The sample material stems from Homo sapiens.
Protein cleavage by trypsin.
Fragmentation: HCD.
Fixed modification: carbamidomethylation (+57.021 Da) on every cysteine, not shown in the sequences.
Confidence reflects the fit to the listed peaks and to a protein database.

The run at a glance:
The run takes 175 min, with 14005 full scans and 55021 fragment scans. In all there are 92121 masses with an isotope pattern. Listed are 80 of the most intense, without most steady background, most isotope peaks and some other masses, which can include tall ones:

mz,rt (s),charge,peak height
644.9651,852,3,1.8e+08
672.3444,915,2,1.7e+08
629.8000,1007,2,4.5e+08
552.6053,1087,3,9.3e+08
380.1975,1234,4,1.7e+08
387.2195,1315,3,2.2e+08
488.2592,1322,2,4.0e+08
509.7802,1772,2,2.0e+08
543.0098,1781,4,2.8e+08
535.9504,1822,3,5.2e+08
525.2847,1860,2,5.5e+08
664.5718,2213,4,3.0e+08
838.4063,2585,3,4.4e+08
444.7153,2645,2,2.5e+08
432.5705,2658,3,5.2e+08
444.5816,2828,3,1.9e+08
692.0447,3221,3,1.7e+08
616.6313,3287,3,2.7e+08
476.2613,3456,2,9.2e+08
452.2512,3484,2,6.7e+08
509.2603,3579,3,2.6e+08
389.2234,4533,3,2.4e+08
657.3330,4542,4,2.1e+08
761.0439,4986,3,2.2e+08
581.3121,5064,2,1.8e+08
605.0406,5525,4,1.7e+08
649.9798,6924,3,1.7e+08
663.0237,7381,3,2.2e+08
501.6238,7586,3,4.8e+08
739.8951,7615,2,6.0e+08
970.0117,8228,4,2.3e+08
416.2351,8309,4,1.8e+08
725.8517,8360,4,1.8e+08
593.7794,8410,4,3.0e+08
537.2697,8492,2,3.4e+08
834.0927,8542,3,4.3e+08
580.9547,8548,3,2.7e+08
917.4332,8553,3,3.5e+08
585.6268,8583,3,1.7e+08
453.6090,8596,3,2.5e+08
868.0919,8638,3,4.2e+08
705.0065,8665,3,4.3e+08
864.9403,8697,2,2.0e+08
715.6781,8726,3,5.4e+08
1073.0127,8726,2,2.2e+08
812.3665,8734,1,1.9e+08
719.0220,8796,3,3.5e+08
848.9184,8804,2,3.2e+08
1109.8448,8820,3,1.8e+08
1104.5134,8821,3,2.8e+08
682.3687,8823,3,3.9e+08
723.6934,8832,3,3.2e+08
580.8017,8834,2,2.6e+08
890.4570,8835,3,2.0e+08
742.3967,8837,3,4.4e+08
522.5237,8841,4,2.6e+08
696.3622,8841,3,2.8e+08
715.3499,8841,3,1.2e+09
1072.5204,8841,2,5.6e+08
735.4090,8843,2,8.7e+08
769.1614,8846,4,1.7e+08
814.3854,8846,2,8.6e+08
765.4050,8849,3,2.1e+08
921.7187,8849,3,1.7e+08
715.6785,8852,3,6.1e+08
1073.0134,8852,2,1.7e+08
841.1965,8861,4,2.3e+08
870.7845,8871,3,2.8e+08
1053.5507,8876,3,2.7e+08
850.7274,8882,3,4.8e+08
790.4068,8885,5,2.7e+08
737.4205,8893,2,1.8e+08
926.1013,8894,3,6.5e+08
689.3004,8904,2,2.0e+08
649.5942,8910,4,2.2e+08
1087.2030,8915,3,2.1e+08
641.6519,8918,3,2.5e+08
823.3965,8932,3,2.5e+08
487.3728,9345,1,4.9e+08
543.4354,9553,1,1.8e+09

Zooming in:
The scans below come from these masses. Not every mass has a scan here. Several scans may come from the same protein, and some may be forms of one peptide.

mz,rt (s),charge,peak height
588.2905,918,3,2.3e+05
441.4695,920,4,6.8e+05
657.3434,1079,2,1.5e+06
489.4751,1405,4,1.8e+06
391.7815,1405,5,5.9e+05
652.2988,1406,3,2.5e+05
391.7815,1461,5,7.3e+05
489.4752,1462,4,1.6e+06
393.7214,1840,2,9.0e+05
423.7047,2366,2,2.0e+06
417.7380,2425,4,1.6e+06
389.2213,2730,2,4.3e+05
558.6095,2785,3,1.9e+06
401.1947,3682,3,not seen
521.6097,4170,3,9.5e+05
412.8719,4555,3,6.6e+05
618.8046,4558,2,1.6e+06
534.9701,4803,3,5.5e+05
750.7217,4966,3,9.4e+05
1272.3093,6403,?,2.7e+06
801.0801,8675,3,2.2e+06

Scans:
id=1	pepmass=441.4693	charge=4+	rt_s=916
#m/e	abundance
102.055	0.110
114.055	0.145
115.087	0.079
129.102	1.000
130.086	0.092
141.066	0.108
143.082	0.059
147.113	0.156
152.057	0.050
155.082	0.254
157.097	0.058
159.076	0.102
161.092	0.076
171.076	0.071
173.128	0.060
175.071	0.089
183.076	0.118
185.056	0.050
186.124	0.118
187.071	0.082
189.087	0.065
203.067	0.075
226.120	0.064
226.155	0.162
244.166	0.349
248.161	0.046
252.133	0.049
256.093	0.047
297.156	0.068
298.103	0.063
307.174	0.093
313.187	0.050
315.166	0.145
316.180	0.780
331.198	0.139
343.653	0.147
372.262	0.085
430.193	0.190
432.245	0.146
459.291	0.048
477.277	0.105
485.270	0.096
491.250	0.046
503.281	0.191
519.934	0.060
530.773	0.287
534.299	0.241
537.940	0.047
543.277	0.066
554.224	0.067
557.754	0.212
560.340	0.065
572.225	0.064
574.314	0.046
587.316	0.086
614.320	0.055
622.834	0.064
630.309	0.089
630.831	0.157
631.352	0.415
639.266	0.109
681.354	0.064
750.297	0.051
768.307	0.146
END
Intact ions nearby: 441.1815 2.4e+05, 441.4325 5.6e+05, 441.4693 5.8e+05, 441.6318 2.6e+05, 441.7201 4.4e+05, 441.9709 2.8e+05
First choice: QADSTSIGKEDPGSSRK
Match probability: 99%
Annotation:
147.113 y1
477.277 y4
534.299 y5
631.352 y6
316.180 y6 2+
530.773 y10 2+
587.316 y11 2+
630.831 y12 2+
681.354 y13 2+
129.102 y1-H2O
130.086 y1-NH3
614.320 y6-NH3
307.174 y6-H2O 2+
183.076 b2-NH3
298.103 b3-NH3
572.225 b6-H2O
557.754 b11-H2O 2+
297.156 int GKE-H2O
315.166 int GKE
430.193 int GKED
102.055 imm. E

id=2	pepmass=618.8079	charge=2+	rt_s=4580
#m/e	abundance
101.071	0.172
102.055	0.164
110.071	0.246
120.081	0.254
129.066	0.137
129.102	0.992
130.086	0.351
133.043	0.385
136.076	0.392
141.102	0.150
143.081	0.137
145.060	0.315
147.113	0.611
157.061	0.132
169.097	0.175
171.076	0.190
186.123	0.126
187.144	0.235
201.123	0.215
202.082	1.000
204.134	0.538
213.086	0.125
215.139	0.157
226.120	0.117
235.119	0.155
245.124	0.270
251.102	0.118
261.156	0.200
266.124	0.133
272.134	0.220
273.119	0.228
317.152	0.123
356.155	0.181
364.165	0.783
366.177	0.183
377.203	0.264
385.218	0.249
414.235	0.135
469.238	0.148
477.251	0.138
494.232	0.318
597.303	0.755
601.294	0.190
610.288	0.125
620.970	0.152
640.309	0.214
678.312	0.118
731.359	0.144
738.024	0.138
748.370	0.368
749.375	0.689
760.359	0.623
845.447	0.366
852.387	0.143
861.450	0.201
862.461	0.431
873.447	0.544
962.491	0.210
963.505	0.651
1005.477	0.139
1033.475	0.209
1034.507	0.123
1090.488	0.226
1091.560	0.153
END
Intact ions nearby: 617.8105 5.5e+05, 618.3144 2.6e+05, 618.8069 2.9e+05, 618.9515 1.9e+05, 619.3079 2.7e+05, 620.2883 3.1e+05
First choice: RDIPDYLCGK
Match probability: 99%
Annotation:
147.113 y1
204.134 y2
364.165 y3
477.251 y4
640.309 y5
852.387 y7
272.134 b2
385.218 b3
597.303 b5
760.359 b6
873.447 b7
1033.475 b8
1090.488 b9
129.102 y1-H2O
130.086 y1-NH3
186.123 y2-H2O
845.447 a7
1005.477 a8
610.288 prec-NH3 2+
133.043 imm. C(cam)
136.076 imm. Y

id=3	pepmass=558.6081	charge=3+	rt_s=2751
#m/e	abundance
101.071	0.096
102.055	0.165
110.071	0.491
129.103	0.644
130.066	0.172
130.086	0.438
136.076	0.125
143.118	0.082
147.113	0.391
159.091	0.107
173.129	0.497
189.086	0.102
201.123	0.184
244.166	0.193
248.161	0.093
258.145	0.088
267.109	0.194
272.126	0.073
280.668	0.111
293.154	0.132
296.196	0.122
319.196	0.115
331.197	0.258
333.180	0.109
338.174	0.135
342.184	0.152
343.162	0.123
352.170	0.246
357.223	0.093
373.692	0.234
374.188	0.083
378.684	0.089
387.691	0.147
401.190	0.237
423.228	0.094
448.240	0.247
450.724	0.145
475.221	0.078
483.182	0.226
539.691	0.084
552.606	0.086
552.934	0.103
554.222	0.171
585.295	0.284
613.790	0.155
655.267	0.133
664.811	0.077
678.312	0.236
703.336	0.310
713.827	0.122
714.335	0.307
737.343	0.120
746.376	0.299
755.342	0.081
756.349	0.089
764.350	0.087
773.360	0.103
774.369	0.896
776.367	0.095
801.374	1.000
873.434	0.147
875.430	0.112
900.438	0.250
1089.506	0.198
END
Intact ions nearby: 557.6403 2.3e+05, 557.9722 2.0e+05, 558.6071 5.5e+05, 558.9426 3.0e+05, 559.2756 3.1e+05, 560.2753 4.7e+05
First choice: TVRWCAVSEHEATK
Match probability: 99%
Annotation:
147.113 y1
248.161 y2
319.196 y3
448.240 y4
585.295 y5
293.154 y5 2+
714.335 y6
801.374 y7
401.190 y7 2+
900.438 y8
450.724 y8 2+
737.343 y12 2+
201.123 b2
357.223 b3
703.336 b5
352.170 b5 2+
774.369 b6
387.691 b6 2+
873.434 b7
1089.506 b9
613.790 b10 2+
678.312 b11 2+
713.827 b12 2+
764.350 b13 2+
129.103 y1-H2O
130.086 y1-NH3
343.162 b5-H2O 2+
756.349 b6-H2O
378.684 b6-H2O 2+
755.342 b13-H2O 2+
173.129 a2
746.376 a6
552.606 prec-H2O 3+
552.934 prec-NH3 3+
258.145 int AVS
267.109 int EH
483.182 int SEHE
102.055 imm. E
110.071 imm. H
159.091 imm. W

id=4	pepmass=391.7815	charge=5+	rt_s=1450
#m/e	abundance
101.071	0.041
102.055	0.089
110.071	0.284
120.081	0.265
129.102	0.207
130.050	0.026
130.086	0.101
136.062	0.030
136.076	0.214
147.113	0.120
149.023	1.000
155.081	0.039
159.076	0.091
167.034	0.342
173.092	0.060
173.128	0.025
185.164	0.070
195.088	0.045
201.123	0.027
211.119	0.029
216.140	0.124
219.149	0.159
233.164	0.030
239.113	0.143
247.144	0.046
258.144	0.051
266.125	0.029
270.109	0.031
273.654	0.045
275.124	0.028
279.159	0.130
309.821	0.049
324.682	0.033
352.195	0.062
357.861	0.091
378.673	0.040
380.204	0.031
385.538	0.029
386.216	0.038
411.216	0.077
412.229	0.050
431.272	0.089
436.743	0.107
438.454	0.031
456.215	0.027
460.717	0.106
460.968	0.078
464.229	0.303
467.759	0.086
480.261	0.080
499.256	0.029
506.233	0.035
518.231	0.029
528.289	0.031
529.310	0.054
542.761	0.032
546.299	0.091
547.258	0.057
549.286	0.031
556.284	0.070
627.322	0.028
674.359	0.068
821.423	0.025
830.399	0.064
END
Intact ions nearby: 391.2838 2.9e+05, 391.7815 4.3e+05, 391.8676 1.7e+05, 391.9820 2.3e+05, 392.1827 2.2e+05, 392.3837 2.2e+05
First choice: DAEFRHDSGYEVHHQK
Match probability: 90%
Annotation:
147.113 y1
412.229 y3
549.286 y4
324.682 y5 2+
542.761 y9 2+
547.258 y13 3+
378.673 b6 2+
129.102 y1-H2O
130.086 y1-NH3
258.144 y2-NH3
159.076 a2
101.071 imm. Q
102.055 imm. E
110.071 imm. H
120.081 imm. F
136.076 imm. Y

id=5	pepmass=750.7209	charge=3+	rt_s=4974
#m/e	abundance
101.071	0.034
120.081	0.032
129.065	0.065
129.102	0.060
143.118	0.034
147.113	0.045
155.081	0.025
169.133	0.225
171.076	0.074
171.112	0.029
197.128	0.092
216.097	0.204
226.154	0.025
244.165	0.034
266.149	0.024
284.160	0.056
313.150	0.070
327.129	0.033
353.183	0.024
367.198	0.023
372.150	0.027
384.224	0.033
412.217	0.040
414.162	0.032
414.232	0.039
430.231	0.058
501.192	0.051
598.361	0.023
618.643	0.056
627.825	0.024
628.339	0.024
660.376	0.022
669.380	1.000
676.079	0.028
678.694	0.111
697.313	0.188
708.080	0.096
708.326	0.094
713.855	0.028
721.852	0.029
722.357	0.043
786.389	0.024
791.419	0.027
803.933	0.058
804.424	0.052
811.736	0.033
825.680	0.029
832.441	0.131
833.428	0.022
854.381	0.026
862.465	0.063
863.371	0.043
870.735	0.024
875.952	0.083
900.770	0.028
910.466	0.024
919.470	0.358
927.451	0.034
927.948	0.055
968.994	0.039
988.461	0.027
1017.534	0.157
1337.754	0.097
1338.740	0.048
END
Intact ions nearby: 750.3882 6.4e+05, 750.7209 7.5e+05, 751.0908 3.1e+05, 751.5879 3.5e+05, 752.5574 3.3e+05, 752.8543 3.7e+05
First choice: TNPVSSGPGDPRSLGTAGPPSAVK via the M+1 peak
Match probability: 90%
Annotation:
147.113 y1
598.361 y6
414.232 y9 2+
1337.754 y14
669.380 y14 2+
803.933 y17 2+
832.441 y18 2+
875.952 y19 2+
919.470 y20 2+
968.994 y21 2+
1017.534 y22 2+
678.694 y22 3+
216.097 b2
313.150 b3
412.217 b4
129.102 y1-H2O
660.376 y14-H2O 2+
910.466 y20-H2O 2+
384.224 a4
101.071 int AG-CO
129.065 int AG
143.118 int LG-CO
155.081 int GP
169.133 int PV-CO
171.112 int LG
197.128 int PV
266.149 int PVS-H2O
284.160 int PVS
327.129 int GPGD
353.183 int PPSA

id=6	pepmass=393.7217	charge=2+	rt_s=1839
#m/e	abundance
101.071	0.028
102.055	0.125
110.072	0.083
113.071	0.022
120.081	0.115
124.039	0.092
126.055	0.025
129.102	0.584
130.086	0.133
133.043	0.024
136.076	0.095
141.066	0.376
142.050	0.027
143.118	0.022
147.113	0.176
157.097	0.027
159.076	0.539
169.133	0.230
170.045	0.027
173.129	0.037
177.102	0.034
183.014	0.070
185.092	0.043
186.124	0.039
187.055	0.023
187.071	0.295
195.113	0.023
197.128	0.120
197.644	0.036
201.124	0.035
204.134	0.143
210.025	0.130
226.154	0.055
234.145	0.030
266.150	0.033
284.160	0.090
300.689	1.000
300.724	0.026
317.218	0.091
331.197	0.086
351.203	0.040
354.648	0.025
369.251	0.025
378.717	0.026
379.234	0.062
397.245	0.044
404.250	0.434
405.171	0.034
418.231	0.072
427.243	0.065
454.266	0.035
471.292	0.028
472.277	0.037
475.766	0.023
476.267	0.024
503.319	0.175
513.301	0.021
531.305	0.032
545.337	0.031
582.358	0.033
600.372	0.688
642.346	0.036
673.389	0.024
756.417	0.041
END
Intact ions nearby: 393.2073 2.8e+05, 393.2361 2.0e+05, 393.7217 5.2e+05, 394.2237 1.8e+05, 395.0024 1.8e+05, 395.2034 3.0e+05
First choice: GEPVSLGK
Match probability: 99%
Annotation:
147.113 y1
204.134 y2
317.218 y3
404.250 y4
503.319 y5
600.372 y6
300.689 y6 2+
187.071 b2
129.102 y1-H2O
130.086 y1-NH3
186.124 y2-H2O
582.358 y6-H2O
159.076 a2
169.133 int PV-CO
173.129 int SL-CO
197.128 int PV
201.124 int SL
266.150 int PVS-H2O
284.160 int PVS
397.245 int PVSL
454.266 int PVSLG
102.055 imm. E

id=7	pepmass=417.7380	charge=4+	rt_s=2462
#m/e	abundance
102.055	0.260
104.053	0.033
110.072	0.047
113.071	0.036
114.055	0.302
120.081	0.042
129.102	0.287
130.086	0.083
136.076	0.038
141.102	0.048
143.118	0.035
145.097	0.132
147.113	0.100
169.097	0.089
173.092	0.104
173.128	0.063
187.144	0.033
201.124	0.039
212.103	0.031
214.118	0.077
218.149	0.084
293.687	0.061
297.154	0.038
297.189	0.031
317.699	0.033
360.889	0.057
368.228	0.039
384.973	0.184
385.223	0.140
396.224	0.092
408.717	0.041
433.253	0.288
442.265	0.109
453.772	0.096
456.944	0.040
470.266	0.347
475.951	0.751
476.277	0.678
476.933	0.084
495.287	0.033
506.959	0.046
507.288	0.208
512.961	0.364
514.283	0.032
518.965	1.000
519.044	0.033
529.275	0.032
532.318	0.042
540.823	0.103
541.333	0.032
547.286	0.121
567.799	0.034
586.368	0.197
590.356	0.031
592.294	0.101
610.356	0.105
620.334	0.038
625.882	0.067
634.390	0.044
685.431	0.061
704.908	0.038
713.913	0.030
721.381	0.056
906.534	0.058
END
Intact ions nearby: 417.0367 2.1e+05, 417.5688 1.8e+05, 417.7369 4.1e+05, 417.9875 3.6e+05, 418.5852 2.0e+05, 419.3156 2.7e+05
First choice: unidentified

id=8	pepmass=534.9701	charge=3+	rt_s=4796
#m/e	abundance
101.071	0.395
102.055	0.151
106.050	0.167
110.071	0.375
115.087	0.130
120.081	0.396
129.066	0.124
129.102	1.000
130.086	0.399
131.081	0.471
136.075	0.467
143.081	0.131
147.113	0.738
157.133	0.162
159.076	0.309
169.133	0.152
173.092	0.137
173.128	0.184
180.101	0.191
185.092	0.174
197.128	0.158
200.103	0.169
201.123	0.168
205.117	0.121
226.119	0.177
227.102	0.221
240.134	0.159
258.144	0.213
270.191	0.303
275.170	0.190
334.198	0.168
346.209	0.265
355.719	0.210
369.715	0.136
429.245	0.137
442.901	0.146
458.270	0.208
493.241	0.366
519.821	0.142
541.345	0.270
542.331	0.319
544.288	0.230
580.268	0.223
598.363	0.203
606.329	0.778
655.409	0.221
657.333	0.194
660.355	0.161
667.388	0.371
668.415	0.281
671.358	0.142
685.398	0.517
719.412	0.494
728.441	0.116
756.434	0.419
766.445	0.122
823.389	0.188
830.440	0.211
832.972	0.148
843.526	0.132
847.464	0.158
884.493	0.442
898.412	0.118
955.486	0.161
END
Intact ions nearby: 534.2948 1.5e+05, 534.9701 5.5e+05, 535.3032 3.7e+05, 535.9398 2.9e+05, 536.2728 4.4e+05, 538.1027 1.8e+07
First choice: IRTAVGSAQLLM[+15.9949]AQK
Match probability: 99%
Annotation:
147.113 y1
275.170 y2
346.209 y3
493.241 y4
606.329 y5
719.412 y6
847.464 y7
270.191 b2
541.345 b5
598.363 b6
685.398 b7
756.434 b8
884.493 b9
129.102 y1-H2O
130.086 y1-NH3
258.144 y2-NH3
429.245 y4-CH4SO
542.331 y5-CH4SO
655.409 y6-CH4SO
830.440 y7-NH3
667.388 b7-H2O
334.198 b7-H2O 2+
369.715 b8-H2O 2+
728.441 a8
131.081 int SA-CO
159.076 int SA
173.092 int TA
200.103 int AQ
101.071 imm. Q

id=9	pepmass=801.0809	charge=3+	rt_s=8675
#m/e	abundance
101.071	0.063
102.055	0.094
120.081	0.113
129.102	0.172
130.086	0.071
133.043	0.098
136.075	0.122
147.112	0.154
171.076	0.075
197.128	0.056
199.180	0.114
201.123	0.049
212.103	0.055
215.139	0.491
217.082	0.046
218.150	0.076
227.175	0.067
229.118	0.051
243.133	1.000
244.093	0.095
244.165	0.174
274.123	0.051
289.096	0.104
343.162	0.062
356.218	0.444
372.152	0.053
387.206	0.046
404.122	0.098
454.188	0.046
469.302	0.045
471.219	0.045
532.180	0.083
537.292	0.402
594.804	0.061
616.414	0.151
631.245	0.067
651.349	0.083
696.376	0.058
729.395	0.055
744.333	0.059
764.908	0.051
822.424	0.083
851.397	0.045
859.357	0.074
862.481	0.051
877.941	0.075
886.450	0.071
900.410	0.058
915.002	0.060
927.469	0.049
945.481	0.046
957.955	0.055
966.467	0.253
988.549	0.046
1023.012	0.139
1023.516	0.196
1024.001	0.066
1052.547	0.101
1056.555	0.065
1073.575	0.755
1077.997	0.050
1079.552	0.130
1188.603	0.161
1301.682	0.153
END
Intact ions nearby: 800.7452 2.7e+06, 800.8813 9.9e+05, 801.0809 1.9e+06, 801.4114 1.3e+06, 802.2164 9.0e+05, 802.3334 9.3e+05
First choice: IELLCQDQVLDPNMDLRTVK via the M+1 peak
Match probability: 99%
Annotation:
147.112 y1
616.414 y5
862.481 y7
1073.575 y9
537.292 y9 2+
1188.603 y10
594.804 y10 2+
1301.682 y11
651.349 y11 2+
764.908 y13 2+
822.424 y14 2+
886.450 y15 2+
966.467 y16 2+
1023.012 y17 2+
1079.552 y18 2+
243.133 b2
356.218 b3
469.302 b4
129.102 y1-H2O
130.086 y1-NH3
1056.555 y9-NH3
877.941 y15-NH3 2+
957.955 y16-NH3 2+
215.139 a2
199.180 int LL-CO
201.123 int TV
212.103 int PN
227.175 int LL
229.118 int LD
244.093 int QD
274.123 int LC
289.096 int CQ
343.162 int DQV
372.152 int QDQ
387.206 int LLC
404.122 int CQD
471.219 int QDQV
532.180 int CQDQ
101.071 imm. Q
102.055 imm. E
133.043 imm. C(cam)
1023.516 y17 2+ iso1

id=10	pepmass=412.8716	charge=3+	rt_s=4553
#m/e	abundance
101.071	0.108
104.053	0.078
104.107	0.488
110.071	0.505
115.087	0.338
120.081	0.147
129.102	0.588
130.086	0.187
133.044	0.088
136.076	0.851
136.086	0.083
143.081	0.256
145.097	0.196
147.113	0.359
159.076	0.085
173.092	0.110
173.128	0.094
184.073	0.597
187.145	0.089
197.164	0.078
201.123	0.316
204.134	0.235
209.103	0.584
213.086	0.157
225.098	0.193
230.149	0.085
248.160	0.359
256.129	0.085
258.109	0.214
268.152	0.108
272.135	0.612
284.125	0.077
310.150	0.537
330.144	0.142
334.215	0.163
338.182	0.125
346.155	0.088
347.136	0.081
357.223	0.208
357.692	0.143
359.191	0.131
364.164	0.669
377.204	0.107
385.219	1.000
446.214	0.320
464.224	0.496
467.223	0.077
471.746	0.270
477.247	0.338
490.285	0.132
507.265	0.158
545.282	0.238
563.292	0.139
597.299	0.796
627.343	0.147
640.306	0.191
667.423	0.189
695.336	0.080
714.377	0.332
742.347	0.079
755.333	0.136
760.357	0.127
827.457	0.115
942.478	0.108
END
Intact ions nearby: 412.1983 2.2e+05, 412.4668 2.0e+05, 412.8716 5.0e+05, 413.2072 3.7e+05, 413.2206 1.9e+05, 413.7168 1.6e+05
Same neutral mass as scan 2, in a different charge state and at about the same time. Shared peaks include scan 2's b3, b5, b6, y1, y2, y3, y4 and y5.
First choice: RDIPDYLCGK
Match probability: 99%
Annotation:
147.113 y1
204.134 y2
364.164 y3
477.247 y4
640.306 y5
755.333 y6
272.135 b2
385.219 b3
597.299 b5
760.357 b6
129.102 y1-H2O
130.086 y1-NH3
346.155 y3-H2O
347.136 y3-NH3
742.347 b6-H2O
357.223 a3
133.044 imm. C(cam)
136.076 imm. Y

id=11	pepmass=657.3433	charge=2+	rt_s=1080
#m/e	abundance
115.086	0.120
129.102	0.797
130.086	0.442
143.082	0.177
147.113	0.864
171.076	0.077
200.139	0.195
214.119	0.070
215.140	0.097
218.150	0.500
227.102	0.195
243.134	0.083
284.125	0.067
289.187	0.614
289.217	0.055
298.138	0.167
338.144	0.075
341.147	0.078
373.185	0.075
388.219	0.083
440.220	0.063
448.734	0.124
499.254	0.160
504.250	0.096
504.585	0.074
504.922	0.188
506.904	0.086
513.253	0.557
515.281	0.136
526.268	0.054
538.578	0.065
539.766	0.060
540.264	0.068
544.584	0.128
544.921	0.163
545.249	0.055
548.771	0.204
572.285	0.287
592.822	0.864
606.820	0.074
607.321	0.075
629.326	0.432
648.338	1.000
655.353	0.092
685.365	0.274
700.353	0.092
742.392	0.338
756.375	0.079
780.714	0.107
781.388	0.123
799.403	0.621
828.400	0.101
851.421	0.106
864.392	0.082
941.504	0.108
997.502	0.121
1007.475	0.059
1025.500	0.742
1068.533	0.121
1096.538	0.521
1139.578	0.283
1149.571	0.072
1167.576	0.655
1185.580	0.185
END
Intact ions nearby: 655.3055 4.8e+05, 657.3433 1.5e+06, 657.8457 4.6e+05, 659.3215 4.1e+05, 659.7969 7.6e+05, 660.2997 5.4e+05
First choice: SGSVRTAPPDGAAK
Match probability: 35%
Competing matches: SGSVRTAPPGDAAK, 10%; something unlisted, 55%
The order of two neighbouring residues is in doubt.
Annotation, assuming the first:
147.113 y1
218.150 y2
289.187 y3
1025.500 b11
513.253 b11 2+
1096.538 b12
548.771 b12 2+
1167.576 b13
129.102 y1-H2O
130.086 y1-NH3
200.139 y2-H2O
504.250 b11-H2O 2+
539.766 b12-H2O 2+
540.264 b12-NH3 2+
1149.571 b13-H2O
997.502 a11
1139.578 a13
648.338 prec-H2O 2+
115.086 int AA-CO
143.082 int AA
341.147 int PDGA

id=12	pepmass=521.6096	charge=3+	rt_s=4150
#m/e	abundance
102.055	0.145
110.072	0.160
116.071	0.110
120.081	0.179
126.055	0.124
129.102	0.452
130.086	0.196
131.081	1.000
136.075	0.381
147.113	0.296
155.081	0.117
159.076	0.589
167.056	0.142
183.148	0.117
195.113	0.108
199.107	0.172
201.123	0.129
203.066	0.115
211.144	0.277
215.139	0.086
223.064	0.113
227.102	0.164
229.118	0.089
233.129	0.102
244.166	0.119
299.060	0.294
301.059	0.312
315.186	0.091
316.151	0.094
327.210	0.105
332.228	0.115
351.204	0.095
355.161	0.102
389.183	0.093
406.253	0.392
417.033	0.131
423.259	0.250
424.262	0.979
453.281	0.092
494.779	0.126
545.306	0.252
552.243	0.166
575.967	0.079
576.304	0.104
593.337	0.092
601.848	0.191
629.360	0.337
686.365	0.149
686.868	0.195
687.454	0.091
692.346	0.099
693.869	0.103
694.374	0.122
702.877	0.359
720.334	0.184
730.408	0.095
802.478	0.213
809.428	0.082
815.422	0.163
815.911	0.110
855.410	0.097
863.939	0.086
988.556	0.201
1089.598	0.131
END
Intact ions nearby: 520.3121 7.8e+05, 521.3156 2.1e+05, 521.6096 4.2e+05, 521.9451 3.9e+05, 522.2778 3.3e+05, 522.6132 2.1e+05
First choice: SASDLTWDNLKGKK
Match probability: 99%
Annotation:
147.113 y1
332.228 y3
687.454 y6
802.478 y7
988.556 y8
494.779 y8 2+
1089.598 y9
545.306 y9 2+
601.848 y10 2+
702.877 y12 2+
159.076 b2
129.102 y1-H2O
130.086 y1-NH3
593.337 y10-NH3 2+
693.869 y12-H2O 2+
131.081 a2
316.151 int SDL
694.374 y12-H2O 2+ iso1

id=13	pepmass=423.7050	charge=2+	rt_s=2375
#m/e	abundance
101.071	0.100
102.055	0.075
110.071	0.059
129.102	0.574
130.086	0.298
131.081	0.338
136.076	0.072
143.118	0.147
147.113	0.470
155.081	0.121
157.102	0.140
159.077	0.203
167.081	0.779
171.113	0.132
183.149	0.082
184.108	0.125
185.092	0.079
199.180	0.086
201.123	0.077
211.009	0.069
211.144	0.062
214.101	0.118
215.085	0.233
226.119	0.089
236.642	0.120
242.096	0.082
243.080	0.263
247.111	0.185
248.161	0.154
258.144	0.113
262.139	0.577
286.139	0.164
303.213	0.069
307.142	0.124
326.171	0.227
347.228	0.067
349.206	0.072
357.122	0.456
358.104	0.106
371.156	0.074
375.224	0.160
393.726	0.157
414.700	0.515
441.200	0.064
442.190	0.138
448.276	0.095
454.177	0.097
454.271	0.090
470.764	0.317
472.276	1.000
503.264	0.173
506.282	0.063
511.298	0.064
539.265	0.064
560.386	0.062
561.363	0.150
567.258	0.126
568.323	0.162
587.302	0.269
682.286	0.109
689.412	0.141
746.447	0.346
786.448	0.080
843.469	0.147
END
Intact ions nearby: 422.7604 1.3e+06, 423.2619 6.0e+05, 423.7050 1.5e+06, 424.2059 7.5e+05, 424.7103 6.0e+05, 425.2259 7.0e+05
First choice: QMDPLDK
Match probability: 99%
Annotation:
147.113 y1
262.139 y2
375.224 y3
472.276 y4
236.642 y4 2+
587.302 y5
129.102 y1-H2O
130.086 y1-NH3
242.096 b2-H2O
243.080 b2-NH3
357.122 b3-H2O
358.104 b3-NH3
454.177 b4-H2O
567.258 b5-H2O
682.286 b6-H2O
101.071 a1
414.700 prec-H2O 2+
183.149 int PL-CO
211.144 int PL
326.171 int DPL
441.200 int DPLD

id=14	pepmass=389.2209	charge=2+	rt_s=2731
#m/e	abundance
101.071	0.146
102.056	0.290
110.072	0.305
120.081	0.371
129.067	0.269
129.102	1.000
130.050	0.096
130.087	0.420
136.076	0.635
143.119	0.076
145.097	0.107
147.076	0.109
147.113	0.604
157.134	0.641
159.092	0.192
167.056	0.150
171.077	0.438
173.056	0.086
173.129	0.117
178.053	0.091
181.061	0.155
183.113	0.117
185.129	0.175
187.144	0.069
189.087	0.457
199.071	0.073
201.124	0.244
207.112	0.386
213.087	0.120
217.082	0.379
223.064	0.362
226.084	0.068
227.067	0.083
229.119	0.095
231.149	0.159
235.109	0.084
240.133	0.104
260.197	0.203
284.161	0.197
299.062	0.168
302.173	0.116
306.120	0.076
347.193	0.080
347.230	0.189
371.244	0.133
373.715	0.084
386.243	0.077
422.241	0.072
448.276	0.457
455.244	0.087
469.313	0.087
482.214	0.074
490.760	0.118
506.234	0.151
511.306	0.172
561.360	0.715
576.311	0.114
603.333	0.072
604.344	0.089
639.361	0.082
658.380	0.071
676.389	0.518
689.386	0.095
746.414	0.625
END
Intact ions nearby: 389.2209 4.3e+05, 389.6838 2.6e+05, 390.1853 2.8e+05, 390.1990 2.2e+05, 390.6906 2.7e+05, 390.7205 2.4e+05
First choice: TDLTSLK
Match probability: 99%
Annotation:
147.113 y1
260.197 y2
347.230 y3
448.276 y4
561.360 y5
676.389 y6
217.082 b2
129.102 y1-H2O
130.087 y1-NH3
658.380 y6-H2O
199.071 b2-H2O
189.087 a2
302.173 a3

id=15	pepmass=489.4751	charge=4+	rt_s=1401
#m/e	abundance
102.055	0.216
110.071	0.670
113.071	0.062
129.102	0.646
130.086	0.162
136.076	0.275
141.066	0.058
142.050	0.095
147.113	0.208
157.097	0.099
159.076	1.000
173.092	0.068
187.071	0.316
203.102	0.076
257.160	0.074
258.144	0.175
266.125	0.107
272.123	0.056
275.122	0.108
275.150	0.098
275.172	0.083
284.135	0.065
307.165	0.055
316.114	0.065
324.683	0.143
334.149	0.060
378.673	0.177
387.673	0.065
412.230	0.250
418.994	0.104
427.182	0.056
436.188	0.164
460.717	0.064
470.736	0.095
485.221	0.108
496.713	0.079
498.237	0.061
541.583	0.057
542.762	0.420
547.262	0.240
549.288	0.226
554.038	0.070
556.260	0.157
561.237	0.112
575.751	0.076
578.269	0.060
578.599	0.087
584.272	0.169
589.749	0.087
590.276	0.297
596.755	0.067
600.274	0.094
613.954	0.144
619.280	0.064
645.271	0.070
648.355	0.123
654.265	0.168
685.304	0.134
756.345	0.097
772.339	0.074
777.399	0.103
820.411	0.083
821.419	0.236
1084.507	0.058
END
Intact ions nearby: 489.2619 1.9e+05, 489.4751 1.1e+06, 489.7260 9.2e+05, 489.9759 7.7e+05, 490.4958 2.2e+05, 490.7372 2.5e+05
The same neutral mass as scan 4, in a different charge state. The peaks in common include that scan's b6 2+, y1, y3, y4, y5 2+, y9 2+ and y13 3+.
First choice: DAEFRHDSGYEVHHQK
Match probability: 99%
Annotation:
147.113 y1
275.172 y2
412.230 y3
549.288 y4
275.150 y4 2+
648.355 y5
324.683 y5 2+
777.399 y6
470.736 y7 2+
1084.507 y9
542.762 y9 2+
600.274 y10 2+
498.237 y12 3+
547.262 y13 3+
590.276 y14 3+
613.954 y15 3+
460.717 y15 4+
187.071 b2
316.114 b3
619.280 b5
756.345 b6
378.673 b6 2+
436.188 b7 2+
589.749 b10 2+
654.265 b11 2+
772.339 b13 2+
129.102 y1-H2O
130.086 y1-NH3
257.160 y2-H2O
258.144 y2-NH3
427.182 b7-H2O 2+
645.271 b11-H2O 2+
159.076 a2
485.221 prec-NH3 4+
266.125 int HQ
275.122 int HH
556.260 int FRHD
102.055 imm. E
110.071 imm. H
136.076 imm. Y

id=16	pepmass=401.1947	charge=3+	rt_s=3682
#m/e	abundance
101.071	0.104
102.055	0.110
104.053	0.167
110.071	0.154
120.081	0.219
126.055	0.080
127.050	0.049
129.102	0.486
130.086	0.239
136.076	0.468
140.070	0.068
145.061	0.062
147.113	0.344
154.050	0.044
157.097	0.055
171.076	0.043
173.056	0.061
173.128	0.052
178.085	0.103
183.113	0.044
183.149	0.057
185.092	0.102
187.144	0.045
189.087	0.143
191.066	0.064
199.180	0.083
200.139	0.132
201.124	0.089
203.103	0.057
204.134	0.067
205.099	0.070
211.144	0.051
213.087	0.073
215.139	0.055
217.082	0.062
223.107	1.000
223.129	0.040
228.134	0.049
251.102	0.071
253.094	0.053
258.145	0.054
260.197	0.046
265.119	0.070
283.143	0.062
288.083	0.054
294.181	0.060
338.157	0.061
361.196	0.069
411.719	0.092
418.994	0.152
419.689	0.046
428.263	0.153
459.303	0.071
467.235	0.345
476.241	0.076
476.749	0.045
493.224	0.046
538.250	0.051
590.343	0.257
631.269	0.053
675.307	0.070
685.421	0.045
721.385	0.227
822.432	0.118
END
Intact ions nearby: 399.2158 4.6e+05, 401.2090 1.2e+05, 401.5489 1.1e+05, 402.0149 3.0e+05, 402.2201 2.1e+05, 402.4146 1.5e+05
First choice: SYETMMRVGK
Match probability: 99%
Annotation:
147.113 y1
204.134 y2
459.303 y4
590.343 y5
721.385 y6
361.196 y6 2+
822.432 y7
411.719 y7 2+
476.241 y8 2+
251.102 b2
129.102 y1-H2O
130.086 y1-NH3
467.235 y8-H2O 2+
223.107 a2
157.097 int VG
102.055 imm. E
104.053 imm. M
136.076 imm. Y

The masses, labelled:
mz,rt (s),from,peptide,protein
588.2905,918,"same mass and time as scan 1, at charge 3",QADSTSIGKEDPGSSRK,GPRIN1
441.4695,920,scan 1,QADSTSIGKEDPGSSRK,GPRIN1
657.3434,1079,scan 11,SGSVRTAPPDGAAK (only a guess),"GPRIN1, if the peptide is right"
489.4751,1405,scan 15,DAEFRHDSGYEVHHQK,APP
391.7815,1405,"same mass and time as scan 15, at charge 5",DAEFRHDSGYEVHHQK,APP
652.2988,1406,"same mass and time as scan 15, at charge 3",DAEFRHDSGYEVHHQK,APP
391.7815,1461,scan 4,DAEFRHDSGYEVHHQK,APP
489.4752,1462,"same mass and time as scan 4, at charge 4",DAEFRHDSGYEVHHQK,APP
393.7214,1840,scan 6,GEPVSLGK,GPRIN1
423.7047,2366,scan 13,QMDPLDK,DLGAP1
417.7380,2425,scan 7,unknown,-
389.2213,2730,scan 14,TDLTSLK,GPRIN1
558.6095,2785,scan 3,TVRWCAVSEHEATK,TF
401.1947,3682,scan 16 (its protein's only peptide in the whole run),SYETMMRVGK,REEP2 (rests on one peptide)
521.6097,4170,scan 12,SASDLTWDNLKGKK,TF
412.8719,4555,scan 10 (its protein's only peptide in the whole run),RDIPDYLCGK,STUB1 (rests on one peptide)
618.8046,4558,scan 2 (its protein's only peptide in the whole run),RDIPDYLCGK,STUB1 (rests on one peptide)
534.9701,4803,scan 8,IRTAVGSAQLLM[+15.9949]AQK,DLGAP1
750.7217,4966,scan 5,TNPVSSGPGDPRSLGTAGPPSAVK via the M+1 peak,GPRIN1
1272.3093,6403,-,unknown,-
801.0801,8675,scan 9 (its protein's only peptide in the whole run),IELLCQDQVLDPNMDLRTVK via the M+1 peak,WDR48 (rests on one peptide)

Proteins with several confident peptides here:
- Scans 1, 5, 6 and 14: 4 peptides of G protein-regulated inducer of neurite outgrowth 1 (GPRIN1, Q7Z2K8). These scans cover residues 160-176, 400-406, 487-510 and 686-693 of its 1008 residues. Scan 11 may belong here too.
- Scans 3 and 12: 2 peptides of Serotransferrin (TF, P02787). These scans cover residues 24-37 and 454-467 of its 698 residues.
- Scans 8 and 13: 2 peptides of Disks large-associated protein 1 (DLGAP1, O14490). These scans cover residues 831-845 and 901-907 of its 977 residues.